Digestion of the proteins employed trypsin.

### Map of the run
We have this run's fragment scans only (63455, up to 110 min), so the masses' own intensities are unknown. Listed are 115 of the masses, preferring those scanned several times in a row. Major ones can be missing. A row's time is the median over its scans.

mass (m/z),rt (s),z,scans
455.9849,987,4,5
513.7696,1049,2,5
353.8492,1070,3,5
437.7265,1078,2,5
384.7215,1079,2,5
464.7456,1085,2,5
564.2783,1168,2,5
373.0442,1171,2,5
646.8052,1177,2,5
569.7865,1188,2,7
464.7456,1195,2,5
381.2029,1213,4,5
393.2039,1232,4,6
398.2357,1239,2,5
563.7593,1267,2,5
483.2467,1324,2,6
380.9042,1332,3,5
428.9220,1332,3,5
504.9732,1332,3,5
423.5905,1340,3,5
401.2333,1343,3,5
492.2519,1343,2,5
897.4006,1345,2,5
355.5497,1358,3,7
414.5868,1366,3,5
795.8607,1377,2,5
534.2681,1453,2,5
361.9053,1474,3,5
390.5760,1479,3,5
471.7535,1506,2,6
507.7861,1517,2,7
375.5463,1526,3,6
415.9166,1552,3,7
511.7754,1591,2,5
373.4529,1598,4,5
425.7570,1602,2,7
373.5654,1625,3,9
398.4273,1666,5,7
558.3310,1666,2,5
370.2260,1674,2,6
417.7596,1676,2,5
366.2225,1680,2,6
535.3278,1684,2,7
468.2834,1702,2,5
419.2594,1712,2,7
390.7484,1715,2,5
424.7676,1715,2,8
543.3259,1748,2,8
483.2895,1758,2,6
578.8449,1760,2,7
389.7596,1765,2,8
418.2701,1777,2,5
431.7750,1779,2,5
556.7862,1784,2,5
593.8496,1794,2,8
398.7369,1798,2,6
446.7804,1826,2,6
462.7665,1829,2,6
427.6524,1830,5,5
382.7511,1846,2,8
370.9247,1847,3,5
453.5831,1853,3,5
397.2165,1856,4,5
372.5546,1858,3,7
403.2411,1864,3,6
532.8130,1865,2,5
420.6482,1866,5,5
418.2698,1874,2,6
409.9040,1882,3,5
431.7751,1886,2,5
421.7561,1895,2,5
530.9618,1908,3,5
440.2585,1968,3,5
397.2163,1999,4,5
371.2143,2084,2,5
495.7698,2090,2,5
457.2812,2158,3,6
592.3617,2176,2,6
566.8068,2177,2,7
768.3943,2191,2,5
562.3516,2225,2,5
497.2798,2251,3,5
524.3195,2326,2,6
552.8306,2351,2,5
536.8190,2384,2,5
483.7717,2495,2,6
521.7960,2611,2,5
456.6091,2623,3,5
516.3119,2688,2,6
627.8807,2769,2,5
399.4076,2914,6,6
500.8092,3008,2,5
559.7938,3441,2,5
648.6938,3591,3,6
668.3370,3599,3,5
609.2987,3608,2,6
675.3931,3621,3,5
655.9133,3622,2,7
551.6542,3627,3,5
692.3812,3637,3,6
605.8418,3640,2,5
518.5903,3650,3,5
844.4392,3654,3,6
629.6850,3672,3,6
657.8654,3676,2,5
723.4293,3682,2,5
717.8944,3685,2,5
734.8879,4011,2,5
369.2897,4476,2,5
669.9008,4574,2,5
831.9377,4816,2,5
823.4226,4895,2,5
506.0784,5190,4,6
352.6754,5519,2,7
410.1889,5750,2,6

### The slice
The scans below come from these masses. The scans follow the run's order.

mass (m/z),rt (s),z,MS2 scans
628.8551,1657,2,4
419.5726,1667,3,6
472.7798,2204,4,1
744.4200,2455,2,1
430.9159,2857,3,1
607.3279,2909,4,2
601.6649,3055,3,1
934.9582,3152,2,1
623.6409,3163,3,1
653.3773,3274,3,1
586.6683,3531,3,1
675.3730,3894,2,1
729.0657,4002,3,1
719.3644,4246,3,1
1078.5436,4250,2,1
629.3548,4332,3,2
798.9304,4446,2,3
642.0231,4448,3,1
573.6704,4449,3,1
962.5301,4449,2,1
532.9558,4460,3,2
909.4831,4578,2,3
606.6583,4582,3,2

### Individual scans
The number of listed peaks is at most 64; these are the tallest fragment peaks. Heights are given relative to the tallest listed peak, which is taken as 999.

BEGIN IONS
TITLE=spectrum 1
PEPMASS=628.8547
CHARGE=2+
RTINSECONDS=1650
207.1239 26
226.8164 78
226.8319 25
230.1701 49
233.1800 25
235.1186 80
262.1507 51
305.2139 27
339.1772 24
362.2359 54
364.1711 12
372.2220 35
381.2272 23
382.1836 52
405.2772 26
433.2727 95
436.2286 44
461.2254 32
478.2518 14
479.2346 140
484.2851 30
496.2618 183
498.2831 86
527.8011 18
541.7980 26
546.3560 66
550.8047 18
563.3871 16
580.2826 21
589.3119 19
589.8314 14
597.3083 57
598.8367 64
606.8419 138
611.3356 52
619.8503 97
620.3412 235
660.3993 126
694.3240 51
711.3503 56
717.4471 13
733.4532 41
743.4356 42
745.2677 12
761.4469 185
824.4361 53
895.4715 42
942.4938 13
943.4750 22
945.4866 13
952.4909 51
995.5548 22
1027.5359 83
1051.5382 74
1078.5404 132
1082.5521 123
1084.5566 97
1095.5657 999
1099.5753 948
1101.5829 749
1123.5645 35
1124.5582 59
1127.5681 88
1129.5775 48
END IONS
Annotated peaks: 262.1507 [y2], 305.2139 [tag ion], 362.2359 [b1], 382.1836 [y3-NH3], 405.2772 [a2], 433.2727 [b2], 478.2518 [y4-H2O], 479.2346 [y4-NH3], 496.2618 [y4], 498.2831 [b7++], 541.7980 [b8++], 546.3560 [b3], 580.2826 [y5-NH3], 597.3083 [y5], 619.8503 [precursor-H2O++], 620.3412 [precursor-NH3++], 660.3993 [b4], 694.3240 [y6-NH3], 711.3503 [y6], 733.4532 [a5], 743.4356 [b5-H2O], 761.4469 [b5], 824.4361 [y7], 895.4715 [y8], 995.5548 [b7]
Sequences that fit:
1) (tmtpro)-GAINTPHSR (firm)

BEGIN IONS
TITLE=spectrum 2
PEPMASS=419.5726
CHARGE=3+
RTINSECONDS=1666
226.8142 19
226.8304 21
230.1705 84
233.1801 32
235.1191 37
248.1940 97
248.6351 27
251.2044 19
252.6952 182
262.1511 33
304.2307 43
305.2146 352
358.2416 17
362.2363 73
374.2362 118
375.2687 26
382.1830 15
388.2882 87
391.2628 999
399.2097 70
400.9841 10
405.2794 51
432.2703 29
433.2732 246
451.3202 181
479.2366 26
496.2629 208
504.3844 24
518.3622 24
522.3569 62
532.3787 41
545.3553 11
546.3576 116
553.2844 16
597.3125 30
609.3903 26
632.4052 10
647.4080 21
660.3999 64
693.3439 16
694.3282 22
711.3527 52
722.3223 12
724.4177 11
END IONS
The same neutral mass as scan 1, at another charge and at about the same time. Shared peaks include that scan's b1, b2, b3, b4, y2, y4, y5 and y6.
Annotated peaks: 248.6351 [y4++], 262.1511 [y2], 305.2146 [tag ion], 362.2363 [b1], 382.1830 [y3-NH3], 399.2097 [y3], 405.2794 [a2], 433.2732 [b2], 479.2366 [y4-NH3], 496.2629 [y4], 518.3622 [a3], 546.3576 [b3], 597.3125 [y5], 632.4052 [a4], 660.3999 [b4], 693.3439 [y6-H2O], 694.3282 [y6-NH3], 711.3527 [y6]
Sequences that fit:
1) (tmtpro)-GAINTPHSR (firm)

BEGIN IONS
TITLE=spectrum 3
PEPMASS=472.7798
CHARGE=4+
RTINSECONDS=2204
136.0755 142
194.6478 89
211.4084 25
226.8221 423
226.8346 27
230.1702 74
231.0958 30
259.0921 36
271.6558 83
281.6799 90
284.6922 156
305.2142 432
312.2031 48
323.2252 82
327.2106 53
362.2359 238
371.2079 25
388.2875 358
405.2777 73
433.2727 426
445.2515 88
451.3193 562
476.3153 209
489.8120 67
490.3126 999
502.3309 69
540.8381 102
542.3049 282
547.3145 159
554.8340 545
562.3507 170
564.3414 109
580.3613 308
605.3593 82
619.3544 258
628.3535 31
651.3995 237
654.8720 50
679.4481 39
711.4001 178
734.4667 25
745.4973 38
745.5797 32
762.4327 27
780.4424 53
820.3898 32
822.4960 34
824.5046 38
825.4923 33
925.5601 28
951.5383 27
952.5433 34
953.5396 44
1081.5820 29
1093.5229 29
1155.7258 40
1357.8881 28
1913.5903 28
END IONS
Annotated peaks: 231.0958 [int EE-CO], 259.0921 [int EE], 281.6799 [y2-H2O++], 305.2142 [tag ion], 362.2359 [b1], 405.2777 [a2], 433.2727 [b2], 451.3193 [y1], 490.3126 [b4++], 547.3145 [b3], 554.8340 [b5++], 562.3507 [y2-H2O], 580.3613 [y2], 619.3544 [b6++], 651.3995 [y3], 654.8720 [b7++], 762.4327 [y4-H2O], 780.4424 [y4]
Sequences that fit:
1) (tmtpro)-GANK(tmtpro)EEAEK(tmtpro) (firm)

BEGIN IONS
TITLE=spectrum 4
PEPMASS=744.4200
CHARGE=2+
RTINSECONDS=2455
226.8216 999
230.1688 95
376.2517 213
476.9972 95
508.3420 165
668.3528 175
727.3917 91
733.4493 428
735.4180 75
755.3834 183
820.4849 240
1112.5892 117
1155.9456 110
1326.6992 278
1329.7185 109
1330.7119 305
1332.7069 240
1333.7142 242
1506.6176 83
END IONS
Annotated peaks: 376.2517 [b1], 508.3420 [y2], 668.3528 [b3], 727.3917 [a4], 733.4493 [y4], 735.4180 [precursor-H2O++], 755.3834 [b4], 820.4849 [y5], 1112.5892 [y7]
Sequences that fit:
1) (tmtpro)-AYESPQGK(tmtpro) (firm)

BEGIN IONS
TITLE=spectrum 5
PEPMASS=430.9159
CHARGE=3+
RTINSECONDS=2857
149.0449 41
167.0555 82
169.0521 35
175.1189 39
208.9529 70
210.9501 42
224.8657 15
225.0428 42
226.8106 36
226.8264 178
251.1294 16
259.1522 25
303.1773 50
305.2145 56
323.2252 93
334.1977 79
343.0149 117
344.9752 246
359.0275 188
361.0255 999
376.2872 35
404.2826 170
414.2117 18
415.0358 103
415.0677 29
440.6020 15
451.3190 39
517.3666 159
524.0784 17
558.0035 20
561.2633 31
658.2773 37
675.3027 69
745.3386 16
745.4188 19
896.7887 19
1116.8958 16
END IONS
Annotated peaks: 175.1189 [y1], 303.1773 [y3], 305.2145 [tag ion], 376.2872 [a1], 404.2826 [b1], 414.2117 [y4-H2O], 517.3666 [b2], 561.2633 [y5], 658.2773 [y6-NH3], 675.3027 [y6]
Sequences that fit:
1) (tmtpro)-VLVNEEGAR (firm)

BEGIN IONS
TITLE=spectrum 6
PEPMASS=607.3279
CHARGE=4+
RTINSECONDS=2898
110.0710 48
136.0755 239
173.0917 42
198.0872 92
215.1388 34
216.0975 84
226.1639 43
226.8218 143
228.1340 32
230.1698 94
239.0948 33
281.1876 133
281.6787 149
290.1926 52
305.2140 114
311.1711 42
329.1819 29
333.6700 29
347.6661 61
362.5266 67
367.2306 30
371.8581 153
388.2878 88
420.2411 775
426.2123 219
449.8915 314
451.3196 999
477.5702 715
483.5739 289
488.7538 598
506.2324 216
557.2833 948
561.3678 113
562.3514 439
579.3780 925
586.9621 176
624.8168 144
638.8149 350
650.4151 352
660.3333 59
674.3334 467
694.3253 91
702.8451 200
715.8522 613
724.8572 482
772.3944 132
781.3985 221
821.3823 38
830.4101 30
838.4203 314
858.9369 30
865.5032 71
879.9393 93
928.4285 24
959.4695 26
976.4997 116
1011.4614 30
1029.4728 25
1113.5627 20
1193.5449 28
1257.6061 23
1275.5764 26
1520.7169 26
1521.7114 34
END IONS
Annotated peaks: 110.0710 [immonium H], 136.0755 [immonium Y], 173.0917 [int AT], 198.0872 [int NT-H2O], 215.1388 [int TL], 216.0975 [int NT], 226.1639 [y1++], 228.1340 [int LN], 281.6787 [y2-NH3++], 290.1926 [y2++], 305.2140 [tag ion], 311.1711 [int TLN-H2O], 329.1819 [int TLN], 367.2306 [y4-H2O++], 371.8581 [b7+++], 420.2411 [b1], 426.2123 [b8+++], 449.8915 [b9+++], 451.3196 [y1], 483.5739 [b10+++], 488.7538 [b6++], 557.2833 [b7++], 561.3678 [y2-H2O], 562.3514 [y2-NH3], 579.3780 [y2], 638.8149 [b8++], 650.4151 [y3], 674.3334 [b9++], 715.8522 [b10-H2O++], 724.8572 [b10++], 772.3944 [b11-H2O++], 781.3985 [b11++], 838.4203 [b12++], 865.5032 [y5], 879.9393 [b13-H2O++], 959.4695 [b6-NH3], 976.4997 [b6], 1113.5627 [b7]
Sequences that fit:
1) (tmtpro)-DLRDGDHYATLNTAQK(tmtpro) (firm)

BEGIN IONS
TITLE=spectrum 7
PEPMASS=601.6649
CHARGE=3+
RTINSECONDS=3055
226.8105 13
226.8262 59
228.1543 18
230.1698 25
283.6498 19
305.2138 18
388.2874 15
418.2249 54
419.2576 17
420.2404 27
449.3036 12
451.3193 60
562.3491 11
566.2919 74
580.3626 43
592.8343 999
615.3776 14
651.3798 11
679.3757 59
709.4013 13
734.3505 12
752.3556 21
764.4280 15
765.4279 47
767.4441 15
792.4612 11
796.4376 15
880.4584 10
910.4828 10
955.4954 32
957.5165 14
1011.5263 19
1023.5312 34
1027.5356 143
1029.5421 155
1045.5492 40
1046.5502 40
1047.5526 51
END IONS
Annotated peaks: 305.2138 [tag ion], 419.2576 [b2], 451.3193 [y1], 562.3491 [y2-H2O], 566.2919 [b3], 580.3626 [y2], 615.3776 [b4-CH4SO], 651.3798 [a4], 679.3757 [b4], 709.4013 [y3], 792.4612 [b5], 796.4376 [y4], 910.4828 [y5], 1011.5263 [y6]
Sequences that fit:
1) (tmtpro)-GGM(ox)ILTNSEEK(tmtpro) (good)

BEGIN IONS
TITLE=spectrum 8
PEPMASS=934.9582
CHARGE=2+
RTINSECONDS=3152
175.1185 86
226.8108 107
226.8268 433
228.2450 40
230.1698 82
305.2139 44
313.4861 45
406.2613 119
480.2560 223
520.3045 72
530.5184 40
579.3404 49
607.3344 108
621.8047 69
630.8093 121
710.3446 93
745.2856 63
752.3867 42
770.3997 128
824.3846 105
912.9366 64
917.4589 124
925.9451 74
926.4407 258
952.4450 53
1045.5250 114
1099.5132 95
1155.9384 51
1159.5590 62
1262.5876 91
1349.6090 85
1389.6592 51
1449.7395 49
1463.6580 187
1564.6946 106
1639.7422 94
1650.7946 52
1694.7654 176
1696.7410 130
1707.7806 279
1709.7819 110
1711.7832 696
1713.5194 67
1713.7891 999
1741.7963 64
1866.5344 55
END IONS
Annotated peaks: 175.1185 [y1], 305.2139 [tag ion], 406.2613 [b1], 480.2560 [y4], 520.3045 [b2], 579.3404 [a3], 607.3344 [b3], 710.3446 [y6], 752.3867 [b4-H2O], 770.3997 [b4], 824.3846 [y7], 917.4589 [b5], 925.9451 [precursor-H2O++], 926.4407 [precursor-NH3++], 952.4450 [y8], 1045.5250 [b6], 1099.5132 [y9], 1159.5590 [b7], 1262.5876 [y10], 1349.6090 [y11], 1389.6592 [b9], 1463.6580 [y12]
Sequences that fit:
1) (tmtpro)-TNSYFQNTEYAAR (firm)

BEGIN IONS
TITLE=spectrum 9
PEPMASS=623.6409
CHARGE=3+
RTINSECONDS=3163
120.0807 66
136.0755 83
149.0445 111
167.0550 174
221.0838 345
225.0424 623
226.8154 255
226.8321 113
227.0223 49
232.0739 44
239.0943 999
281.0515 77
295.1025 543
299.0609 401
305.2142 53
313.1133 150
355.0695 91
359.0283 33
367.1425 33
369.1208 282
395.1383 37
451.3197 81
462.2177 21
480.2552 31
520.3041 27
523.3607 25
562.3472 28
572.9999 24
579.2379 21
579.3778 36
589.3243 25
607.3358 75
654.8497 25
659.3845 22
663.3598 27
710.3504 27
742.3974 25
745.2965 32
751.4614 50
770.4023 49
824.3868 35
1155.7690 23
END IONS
Same neutral mass as scan 8, at another charge and at about the same time. The peaks in common include scan 8's b2, b3, b4, y4, y6 and y7.
Annotated peaks: 120.0807 [immonium F], 136.0755 [immonium Y], 305.2142 [tag ion], 480.2552 [y4], 520.3041 [b2], 589.3243 [b3-H2O], 607.3358 [b3], 710.3504 [y6], 770.4023 [b4], 824.3868 [y7]
Sequences that fit:
1) (tmtpro)-TNSYFQNTEYAAR (good)

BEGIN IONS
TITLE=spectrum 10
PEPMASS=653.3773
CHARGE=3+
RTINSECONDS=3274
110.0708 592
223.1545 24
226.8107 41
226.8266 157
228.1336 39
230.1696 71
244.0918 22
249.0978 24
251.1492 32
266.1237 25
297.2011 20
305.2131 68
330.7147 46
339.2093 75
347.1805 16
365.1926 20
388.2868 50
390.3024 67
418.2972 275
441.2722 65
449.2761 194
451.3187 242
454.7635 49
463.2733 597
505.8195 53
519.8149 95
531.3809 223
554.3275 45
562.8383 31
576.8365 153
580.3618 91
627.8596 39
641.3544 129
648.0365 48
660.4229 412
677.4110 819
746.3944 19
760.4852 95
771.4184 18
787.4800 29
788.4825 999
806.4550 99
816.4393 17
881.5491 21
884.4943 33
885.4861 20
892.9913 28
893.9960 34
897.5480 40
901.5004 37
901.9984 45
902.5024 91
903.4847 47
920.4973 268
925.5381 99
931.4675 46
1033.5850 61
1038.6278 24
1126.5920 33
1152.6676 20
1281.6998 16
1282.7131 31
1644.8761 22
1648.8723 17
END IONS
Annotated peaks: 110.0708 [immonium H], 223.1545 [int HI-CO], 228.1336 [int IN], 244.0918 [int NE], 251.1492 [int HI], 266.1237 [int QH], 305.2131 [tag ion], 339.2093 [y3++], 365.1926 [int HIN], 390.3024 [a1], 418.2972 [b1], 451.3187 [y1], 454.7635 [b5-NH3++], 463.2733 [b5++], 519.8149 [b6++], 531.3809 [b2], 576.8365 [b7++], 580.3618 [y2], 641.3544 [b8++], 660.4229 [b3], 677.4110 [y3], 760.4852 [a4], 788.4825 [b4], 806.4550 [y4], 897.5480 [a5], 920.4973 [y5], 925.5381 [b5], 1033.5850 [y6], 1038.6278 [b6], 1152.6676 [b7], 1281.6998 [b8]
Sequences that fit:
1) (tmtpro)-IIEQHINEPEK(tmtpro) (firm)

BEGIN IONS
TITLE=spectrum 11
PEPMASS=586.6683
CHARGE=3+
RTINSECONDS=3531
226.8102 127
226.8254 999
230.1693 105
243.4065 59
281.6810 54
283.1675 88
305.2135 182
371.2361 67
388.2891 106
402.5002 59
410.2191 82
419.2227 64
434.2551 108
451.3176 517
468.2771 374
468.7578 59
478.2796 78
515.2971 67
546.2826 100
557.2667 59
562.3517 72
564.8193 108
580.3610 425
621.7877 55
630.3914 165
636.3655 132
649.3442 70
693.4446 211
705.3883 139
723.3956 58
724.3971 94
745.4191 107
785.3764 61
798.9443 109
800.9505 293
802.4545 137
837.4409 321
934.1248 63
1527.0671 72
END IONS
Annotated peaks: 281.6810 [y2-H2O++], 305.2135 [tag ion], 451.3176 [y1], 468.2771 [b1], 562.3517 [y2-H2O], 580.3610 [y2], 636.3655 [b3], 693.4446 [y3], 705.3883 [b4-H2O], 723.3956 [b4], 837.4409 [b5]
Sequences that fit:
1) (tmtpro)-YPASNVEIEK(tmtpro) (firm)

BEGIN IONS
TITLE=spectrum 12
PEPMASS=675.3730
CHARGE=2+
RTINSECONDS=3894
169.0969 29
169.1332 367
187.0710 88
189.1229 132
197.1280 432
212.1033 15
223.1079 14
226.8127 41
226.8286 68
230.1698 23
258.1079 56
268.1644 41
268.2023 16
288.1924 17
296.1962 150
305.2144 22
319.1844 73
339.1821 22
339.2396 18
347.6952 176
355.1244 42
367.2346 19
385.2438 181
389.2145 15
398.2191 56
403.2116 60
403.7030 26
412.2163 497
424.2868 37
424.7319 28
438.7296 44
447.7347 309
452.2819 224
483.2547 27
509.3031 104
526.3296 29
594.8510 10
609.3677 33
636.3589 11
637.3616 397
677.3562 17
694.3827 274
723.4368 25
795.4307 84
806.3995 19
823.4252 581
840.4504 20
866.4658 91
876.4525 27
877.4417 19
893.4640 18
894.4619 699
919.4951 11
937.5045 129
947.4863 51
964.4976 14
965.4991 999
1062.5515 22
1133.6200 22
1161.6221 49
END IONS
Annotated peaks: 169.0969 [int AP], 169.1332 [int PV-CO], 187.0710 [int GE], 189.1229 [y2], 197.1280 [int PV], 258.1079 [int GEA], 268.1644 [int APV], 288.1924 [y3], 296.1962 [int PVV], 305.2144 [tag ion], 367.2346 [y4-H2O], 385.2438 [y4], 424.2868 [a1], 452.2819 [b1], 509.3031 [b2], 609.3677 [a3], 637.3616 [b3], 677.3562 [b4-NH3], 694.3827 [b4], 795.4307 [a5], 806.3995 [b5-NH3], 823.4252 [b5], 866.4658 [a6], 876.4525 [b6-H2O], 877.4417 [b6-NH3], 894.4619 [b6], 937.5045 [a7], 947.4863 [b7-H2O], 965.4991 [b7], 1062.5515 [b8], 1133.6200 [a9], 1161.6221 [b9]
Sequences that fit:
1) (tmtpro)-FGQGEAAPVVA (firm)

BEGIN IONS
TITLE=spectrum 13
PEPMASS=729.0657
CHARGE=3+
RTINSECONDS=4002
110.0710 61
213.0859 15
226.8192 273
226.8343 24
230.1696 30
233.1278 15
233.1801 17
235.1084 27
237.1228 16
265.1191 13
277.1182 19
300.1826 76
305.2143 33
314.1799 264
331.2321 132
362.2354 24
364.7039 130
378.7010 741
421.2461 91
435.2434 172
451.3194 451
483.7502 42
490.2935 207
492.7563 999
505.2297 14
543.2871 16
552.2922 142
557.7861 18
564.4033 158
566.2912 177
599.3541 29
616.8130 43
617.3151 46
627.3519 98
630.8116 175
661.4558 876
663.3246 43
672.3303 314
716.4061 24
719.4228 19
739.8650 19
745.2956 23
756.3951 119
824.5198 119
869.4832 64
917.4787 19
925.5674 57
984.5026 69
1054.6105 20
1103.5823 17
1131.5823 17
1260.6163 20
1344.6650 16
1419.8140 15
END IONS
Annotated peaks: 110.0710 [immonium H], 237.1228 [int TY-CO], 265.1191 [int TY], 277.1182 [int FE], 305.2143 [tag ion], 314.1799 [b3++], 331.2321 [y3++], 362.2354 [b1], 378.7010 [b4++], 435.2434 [b5++], 451.3194 [y1], 483.7502 [b6-H2O++], 490.2935 [b2], 492.7563 [b6++], 505.2297 [int EIDF], 564.4033 [y2], 566.2912 [b7++], 599.3541 [a3], 627.3519 [b3], 630.8116 [b8++], 661.4558 [y3], 672.3303 [b9-H2O++], 756.3951 [b4], 824.5198 [y4], 869.4832 [b5], 925.5674 [y5], 984.5026 [b6], 1054.6105 [y6], 1103.5823 [a7], 1131.5823 [b7], 1260.6163 [b8]
Sequences that fit:
1) (tmtpro)-GQHEIDFETYPIK(tmtpro) (firm)

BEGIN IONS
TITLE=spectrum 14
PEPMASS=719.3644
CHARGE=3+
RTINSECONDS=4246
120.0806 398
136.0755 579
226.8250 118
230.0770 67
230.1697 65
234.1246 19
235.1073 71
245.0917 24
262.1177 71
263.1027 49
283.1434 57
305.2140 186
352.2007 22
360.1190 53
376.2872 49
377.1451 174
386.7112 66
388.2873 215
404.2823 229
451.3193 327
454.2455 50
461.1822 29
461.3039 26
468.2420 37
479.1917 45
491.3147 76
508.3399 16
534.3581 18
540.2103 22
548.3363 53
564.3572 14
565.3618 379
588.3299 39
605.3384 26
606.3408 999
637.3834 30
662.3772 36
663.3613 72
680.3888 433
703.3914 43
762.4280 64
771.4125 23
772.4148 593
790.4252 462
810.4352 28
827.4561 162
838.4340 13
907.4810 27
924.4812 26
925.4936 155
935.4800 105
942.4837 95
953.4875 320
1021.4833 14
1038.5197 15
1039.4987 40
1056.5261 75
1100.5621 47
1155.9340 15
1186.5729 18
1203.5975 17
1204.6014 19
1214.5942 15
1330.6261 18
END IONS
Annotated peaks: 120.0806 [immonium F], 136.0755 [immonium Y], 230.0770 [int ND], 234.1246 [int FN-CO], 235.1073 [int DF-CO], 262.1177 [int FN], 263.1027 [int DF], 305.2140 [tag ion], 376.2872 [a1], 377.1451 [int FND], 404.2823 [b1], 451.3193 [y1], 491.3147 [b2], 540.2103 [int YFND], 548.3363 [y2-NH3], 565.3618 [y2], 588.3299 [b3-H2O], 606.3408 [b3], 662.3772 [y3-H2O], 663.3613 [y3-NH3], 680.3888 [y3], 703.3914 [b4], 762.4280 [a5], 772.4148 [b5-H2O], 790.4252 [b5], 810.4352 [y4-NH3], 827.4561 [y4], 924.4812 [y5-H2O], 925.4936 [a6], 935.4800 [b6-H2O], 942.4837 [y5], 953.4875 [b6], 1038.5197 [y6-H2O], 1039.4987 [y6-NH3], 1056.5261 [y6], 1100.5621 [b7], 1186.5729 [y7-NH3], 1203.5975 [y7], 1204.6014 [y7 iso1], 1214.5942 [b8]
Sequences that fit:
1) (tmtpro)-VSDPSYFNDFDNK(tmtpro) (firm)

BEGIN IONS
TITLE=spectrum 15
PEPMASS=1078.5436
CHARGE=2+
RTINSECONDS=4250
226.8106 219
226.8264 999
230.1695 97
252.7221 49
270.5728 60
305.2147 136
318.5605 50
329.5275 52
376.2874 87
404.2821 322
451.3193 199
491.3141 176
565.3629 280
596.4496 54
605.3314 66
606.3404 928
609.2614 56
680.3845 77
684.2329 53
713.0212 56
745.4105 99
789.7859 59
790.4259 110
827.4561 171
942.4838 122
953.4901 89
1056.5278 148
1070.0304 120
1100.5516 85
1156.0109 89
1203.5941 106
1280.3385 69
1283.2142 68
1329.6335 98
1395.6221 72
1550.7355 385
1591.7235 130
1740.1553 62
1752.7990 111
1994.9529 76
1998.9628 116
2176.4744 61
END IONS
Same neutral mass as scan 14, at another charge and at about the same time. Recurring here: scan 14's b7, y1, y2, y3, y4, y5, y6 and y7.
Annotated peaks: 305.2147 [tag ion], 376.2874 [a1], 404.2821 [b1], 451.3193 [y1], 491.3141 [b2], 565.3629 [y2], 606.3404 [b3], 609.2614 [int PSYFN], 680.3845 [y3], 790.4259 [b5], 827.4561 [y4], 942.4838 [y5], 953.4901 [b6], 1056.5278 [y6], 1070.0304 [precursor-NH3++], 1100.5516 [b7], 1203.5941 [y7], 1329.6335 [b9], 1550.7355 [y10], 1591.7235 [b11], 1752.7990 [y12]
Sequences that fit:
1) (tmtpro)-VSDPSYFNDFDNK(tmtpro) (firm)

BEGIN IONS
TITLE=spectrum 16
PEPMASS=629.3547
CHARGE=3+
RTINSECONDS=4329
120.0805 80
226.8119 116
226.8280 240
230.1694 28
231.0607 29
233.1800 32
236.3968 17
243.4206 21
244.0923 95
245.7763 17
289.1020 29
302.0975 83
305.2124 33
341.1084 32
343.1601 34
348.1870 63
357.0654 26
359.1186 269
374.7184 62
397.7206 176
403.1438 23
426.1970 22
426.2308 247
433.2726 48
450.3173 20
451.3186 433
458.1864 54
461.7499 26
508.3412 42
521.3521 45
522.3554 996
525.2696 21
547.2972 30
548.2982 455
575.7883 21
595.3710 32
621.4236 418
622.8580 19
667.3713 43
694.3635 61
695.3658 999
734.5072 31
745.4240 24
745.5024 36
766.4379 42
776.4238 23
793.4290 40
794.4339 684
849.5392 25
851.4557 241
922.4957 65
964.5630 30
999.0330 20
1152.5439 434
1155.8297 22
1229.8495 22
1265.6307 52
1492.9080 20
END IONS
Annotated peaks: 120.0805 [immonium F], 231.0607 [int DD], 244.0923 [int GAD], 302.0975 [int ADD], 305.2124 [tag ion], 343.1601 [int VGAD], 359.1186 [int GADD], 433.2726 [b2], 451.3186 [y1], 522.3554 [y2], 548.2982 [b3], 621.4236 [y3], 667.3713 [a4], 695.3658 [b4], 734.5072 [y4], 766.4379 [a5], 776.4238 [b5-H2O], 794.4339 [b5], 849.5392 [y5], 851.4557 [b6], 922.4957 [b7], 964.5630 [y6], 1152.5439 [b9], 1265.6307 [b10]
Sequences that fit:
1) (tmtpro)-GADFVGADDLVAK(tmtpro) (firm)

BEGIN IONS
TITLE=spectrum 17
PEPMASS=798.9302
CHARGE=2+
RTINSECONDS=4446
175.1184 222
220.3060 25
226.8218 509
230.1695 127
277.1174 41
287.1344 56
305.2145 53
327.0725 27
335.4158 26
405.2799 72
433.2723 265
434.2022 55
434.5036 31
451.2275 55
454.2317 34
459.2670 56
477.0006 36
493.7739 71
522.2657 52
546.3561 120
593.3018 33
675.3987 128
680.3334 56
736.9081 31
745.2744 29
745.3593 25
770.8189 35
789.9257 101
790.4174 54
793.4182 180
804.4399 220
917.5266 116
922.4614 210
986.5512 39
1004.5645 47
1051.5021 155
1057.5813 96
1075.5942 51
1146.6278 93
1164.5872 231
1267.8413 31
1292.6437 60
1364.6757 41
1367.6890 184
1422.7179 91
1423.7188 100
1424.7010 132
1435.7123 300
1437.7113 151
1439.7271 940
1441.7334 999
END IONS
Annotated peaks: 175.1184 [y1], 277.1174 [int FE], 287.1344 [y2-NH3], 305.2145 [tag ion], 405.2799 [a1], 433.2723 [b1], 434.2022 [y3-NH3], 451.2275 [y3], 522.2657 [y4], 546.3561 [b2], 593.3018 [y5], 675.3987 [b3], 680.3334 [y6], 789.9257 [precursor-H2O++], 790.4174 [precursor-NH3++], 793.4182 [y7], 804.4399 [b4], 917.5266 [b5], 922.4614 [y8], 986.5512 [b6-H2O], 1004.5645 [b6], 1051.5021 [y9], 1057.5813 [b7-H2O], 1075.5942 [b7], 1146.6278 [b8], 1164.5872 [y10]
Sequences that fit:
1) (tmtpro)-QIEEISAAFER (firm)

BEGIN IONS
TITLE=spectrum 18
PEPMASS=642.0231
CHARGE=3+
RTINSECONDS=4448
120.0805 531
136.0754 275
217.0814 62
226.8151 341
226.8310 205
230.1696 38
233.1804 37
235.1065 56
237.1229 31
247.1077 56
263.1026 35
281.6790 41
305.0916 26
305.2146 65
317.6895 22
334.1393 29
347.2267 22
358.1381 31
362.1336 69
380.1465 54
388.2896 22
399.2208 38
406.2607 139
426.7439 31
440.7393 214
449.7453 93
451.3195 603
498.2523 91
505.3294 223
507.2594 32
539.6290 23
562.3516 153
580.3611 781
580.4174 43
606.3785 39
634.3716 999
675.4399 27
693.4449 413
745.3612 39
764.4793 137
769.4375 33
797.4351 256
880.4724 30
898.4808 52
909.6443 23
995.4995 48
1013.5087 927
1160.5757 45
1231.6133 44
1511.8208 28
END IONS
Annotated peaks: 120.0805 [immonium F], 136.0754 [immonium Y], 217.0814 [int TD], 235.1065 [int DF-CO], 263.1026 [int DF], 281.6790 [y2-H2O++], 305.2146 [tag ion], 334.1393 [int DFA], 347.2267 [y3++], 362.1336 [int YTD-H2O], 380.1465 [int YTD], 406.2607 [b1], 451.3195 [y1], 505.3294 [b2], 562.3516 [y2-H2O], 580.3611 [y2], 606.3785 [a3], 634.3716 [b3], 675.4399 [y3-H2O], 693.4449 [y3], 764.4793 [y4], 769.4375 [a4], 797.4351 [b4], 880.4724 [b5-H2O], 898.4808 [b5], 995.4995 [b6-H2O], 1013.5087 [b6], 1160.5757 [b7], 1231.6133 [b8]
Sequences that fit:
1) (tmtpro)-TVEYTDFALEK(tmtpro) (firm)

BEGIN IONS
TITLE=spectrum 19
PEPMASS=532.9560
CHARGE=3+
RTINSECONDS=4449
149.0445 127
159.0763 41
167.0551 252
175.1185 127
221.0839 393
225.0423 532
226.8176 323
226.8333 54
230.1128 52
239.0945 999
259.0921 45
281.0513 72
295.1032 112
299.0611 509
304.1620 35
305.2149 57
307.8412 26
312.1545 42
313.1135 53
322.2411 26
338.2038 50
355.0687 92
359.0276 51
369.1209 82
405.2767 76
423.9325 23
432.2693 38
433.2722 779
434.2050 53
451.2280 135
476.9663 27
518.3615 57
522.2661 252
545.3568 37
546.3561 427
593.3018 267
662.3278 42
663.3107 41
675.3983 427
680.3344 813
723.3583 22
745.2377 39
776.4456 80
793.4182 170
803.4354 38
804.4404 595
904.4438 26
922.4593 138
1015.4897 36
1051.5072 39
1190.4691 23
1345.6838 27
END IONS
The same neutral mass as scan 17, at another charge and at about the same time. Recurring here: that scan's y1, y3, y4, y5, y6, y7, y8 and y9.
Annotated peaks: 159.0763 [int SA], 175.1185 [y1], 230.1128 [int SAA], 259.0921 [int EE], 304.1620 [y2], 305.2149 [tag ion], 405.2767 [a1], 433.2722 [b1], 434.2050 [y3-NH3], 451.2280 [y3], 518.3615 [a2], 522.2661 [y4], 546.3561 [b2], 593.3018 [y5], 662.3278 [y6-H2O], 663.3107 [y6-NH3], 675.3983 [b3], 680.3344 [y6], 776.4456 [a4], 793.4182 [y7], 804.4404 [b4], 904.4438 [y8-H2O], 922.4593 [y8], 1051.5072 [y9]
Sequences that fit:
1) (tmtpro)-QIEEISAAFER (firm)

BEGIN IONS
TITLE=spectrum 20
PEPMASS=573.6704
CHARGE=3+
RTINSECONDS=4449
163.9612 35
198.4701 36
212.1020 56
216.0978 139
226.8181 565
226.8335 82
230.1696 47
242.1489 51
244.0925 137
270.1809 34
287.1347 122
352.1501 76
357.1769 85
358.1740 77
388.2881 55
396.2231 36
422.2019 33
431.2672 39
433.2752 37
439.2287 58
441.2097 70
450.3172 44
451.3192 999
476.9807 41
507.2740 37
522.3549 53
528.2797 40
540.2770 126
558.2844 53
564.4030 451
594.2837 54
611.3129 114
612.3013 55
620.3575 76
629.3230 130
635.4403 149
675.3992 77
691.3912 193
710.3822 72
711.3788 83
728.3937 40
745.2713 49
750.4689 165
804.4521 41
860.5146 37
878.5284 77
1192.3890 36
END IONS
Annotated peaks: nothing assigned
Sequences that fit: no peptide assigned

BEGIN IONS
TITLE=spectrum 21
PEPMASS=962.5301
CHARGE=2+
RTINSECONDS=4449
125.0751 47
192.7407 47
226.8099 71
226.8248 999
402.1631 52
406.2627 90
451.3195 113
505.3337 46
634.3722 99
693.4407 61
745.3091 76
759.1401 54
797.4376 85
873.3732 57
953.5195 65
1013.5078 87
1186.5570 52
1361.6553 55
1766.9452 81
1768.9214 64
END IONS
The same neutral mass as scan 18, at another charge and at about the same time. Shared peaks include that scan's b1, b2, b3, b4, b6, y1 and y3.
Annotated peaks: 406.2627 [b1], 451.3195 [y1], 505.3337 [b2], 634.3722 [b3], 693.4407 [y3], 797.4376 [b4], 953.5195 [precursor-H2O++], 1013.5078 [b6]
Sequences that fit:
1) (tmtpro)-TVEYTDFALEK(tmtpro) (firm)

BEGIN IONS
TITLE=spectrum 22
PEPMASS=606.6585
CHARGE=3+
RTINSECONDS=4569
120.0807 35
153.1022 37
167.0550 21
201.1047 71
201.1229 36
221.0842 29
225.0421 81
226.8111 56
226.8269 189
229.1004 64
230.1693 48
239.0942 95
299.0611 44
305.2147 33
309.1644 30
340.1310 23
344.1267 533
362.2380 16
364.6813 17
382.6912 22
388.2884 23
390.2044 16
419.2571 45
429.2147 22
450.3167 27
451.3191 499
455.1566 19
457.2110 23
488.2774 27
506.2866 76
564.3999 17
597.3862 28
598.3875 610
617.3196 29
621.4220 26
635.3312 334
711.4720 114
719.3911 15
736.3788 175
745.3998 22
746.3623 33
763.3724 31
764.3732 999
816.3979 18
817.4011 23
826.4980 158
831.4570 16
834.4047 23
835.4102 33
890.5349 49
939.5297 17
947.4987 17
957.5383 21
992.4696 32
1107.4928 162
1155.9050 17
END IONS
Annotated peaks: 120.0807 [immonium F], 201.1047 [int PM-CO], 229.1004 [int PM], 305.2147 [tag ion], 344.1267 [int PMD], 362.2380 [b1], 419.2571 [b2], 451.3191 [y1], 457.2110 [int PMDL], 488.2774 [b3-H2O], 506.2866 [b3], 598.3875 [y2], 617.3196 [b4-H2O], 635.3312 [b4], 711.4720 [y3], 736.3788 [a5], 746.3623 [b5-H2O], 764.3732 [b5], 826.4980 [y4], 939.5297 [y5-H2O], 957.5383 [y5], 992.4696 [b7], 1107.4928 [b8]
Sequences that fit:
1) (tmtpro)-GGSEEPMDLFK(tmtpro) (firm)

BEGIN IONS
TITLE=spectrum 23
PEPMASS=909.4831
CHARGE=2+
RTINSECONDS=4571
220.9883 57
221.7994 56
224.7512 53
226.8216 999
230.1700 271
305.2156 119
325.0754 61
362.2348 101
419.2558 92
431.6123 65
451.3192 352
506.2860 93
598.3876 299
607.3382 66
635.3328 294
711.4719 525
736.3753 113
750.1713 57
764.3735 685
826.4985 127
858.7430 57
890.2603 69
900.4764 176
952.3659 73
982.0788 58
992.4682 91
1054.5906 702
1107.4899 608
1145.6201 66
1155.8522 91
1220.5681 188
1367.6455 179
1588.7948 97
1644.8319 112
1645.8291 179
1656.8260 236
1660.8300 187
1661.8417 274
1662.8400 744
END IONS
Same neutral mass as scan 22, at another charge and at about the same time. Recurring here: scan 22's b4, b5, b7, b8, y1, y2, y3 and y4.
Annotated peaks: 305.2156 [tag ion], 362.2348 [b1], 419.2558 [b2], 451.3192 [y1], 506.2860 [b3], 598.3876 [y2], 607.3382 [a4], 635.3328 [b4], 711.4719 [y3], 736.3753 [a5], 764.3735 [b5], 826.4985 [y4], 900.4764 [precursor-H2O++], 992.4682 [b7], 1054.5906 [y6], 1107.4899 [b8], 1220.5681 [b9], 1367.6455 [b10]
Sequences that fit:
1) (tmtpro)-GGSEEPMDLFK(tmtpro) (firm)

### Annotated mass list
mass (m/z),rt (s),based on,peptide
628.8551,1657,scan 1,(tmtpro)-GAINTPHSR
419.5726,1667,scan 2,(tmtpro)-GAINTPHSR
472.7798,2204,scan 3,(tmtpro)-GANK(tmtpro)EEAEK(tmtpro)
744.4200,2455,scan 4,(tmtpro)-AYESPQGK(tmtpro)
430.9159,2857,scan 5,(tmtpro)-VLVNEEGAR
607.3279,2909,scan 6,(tmtpro)-DLRDGDHYATLNTAQK(tmtpro)
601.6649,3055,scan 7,(tmtpro)-GGM(ox)ILTNSEEK(tmtpro)
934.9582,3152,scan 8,(tmtpro)-TNSYFQNTEYAAR
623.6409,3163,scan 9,(tmtpro)-TNSYFQNTEYAAR
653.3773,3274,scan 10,(tmtpro)-IIEQHINEPEK(tmtpro)
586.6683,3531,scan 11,(tmtpro)-YPASNVEIEK(tmtpro)
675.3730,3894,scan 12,(tmtpro)-FGQGEAAPVVA
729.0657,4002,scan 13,(tmtpro)-GQHEIDFETYPIK(tmtpro)
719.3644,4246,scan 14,(tmtpro)-VSDPSYFNDFDNK(tmtpro)
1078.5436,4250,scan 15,(tmtpro)-VSDPSYFNDFDNK(tmtpro)
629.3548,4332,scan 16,(tmtpro)-GADFVGADDLVAK(tmtpro)
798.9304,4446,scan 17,(tmtpro)-QIEEISAAFER
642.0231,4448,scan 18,(tmtpro)-TVEYTDFALEK(tmtpro)
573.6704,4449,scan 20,unknown
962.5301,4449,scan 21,(tmtpro)-TVEYTDFALEK(tmtpro)
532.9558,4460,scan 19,(tmtpro)-QIEEISAAFER
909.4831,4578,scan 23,(tmtpro)-GGSEEPMDLFK(tmtpro)
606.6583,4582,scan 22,(tmtpro)-GGSEEPMDLFK(tmtpro)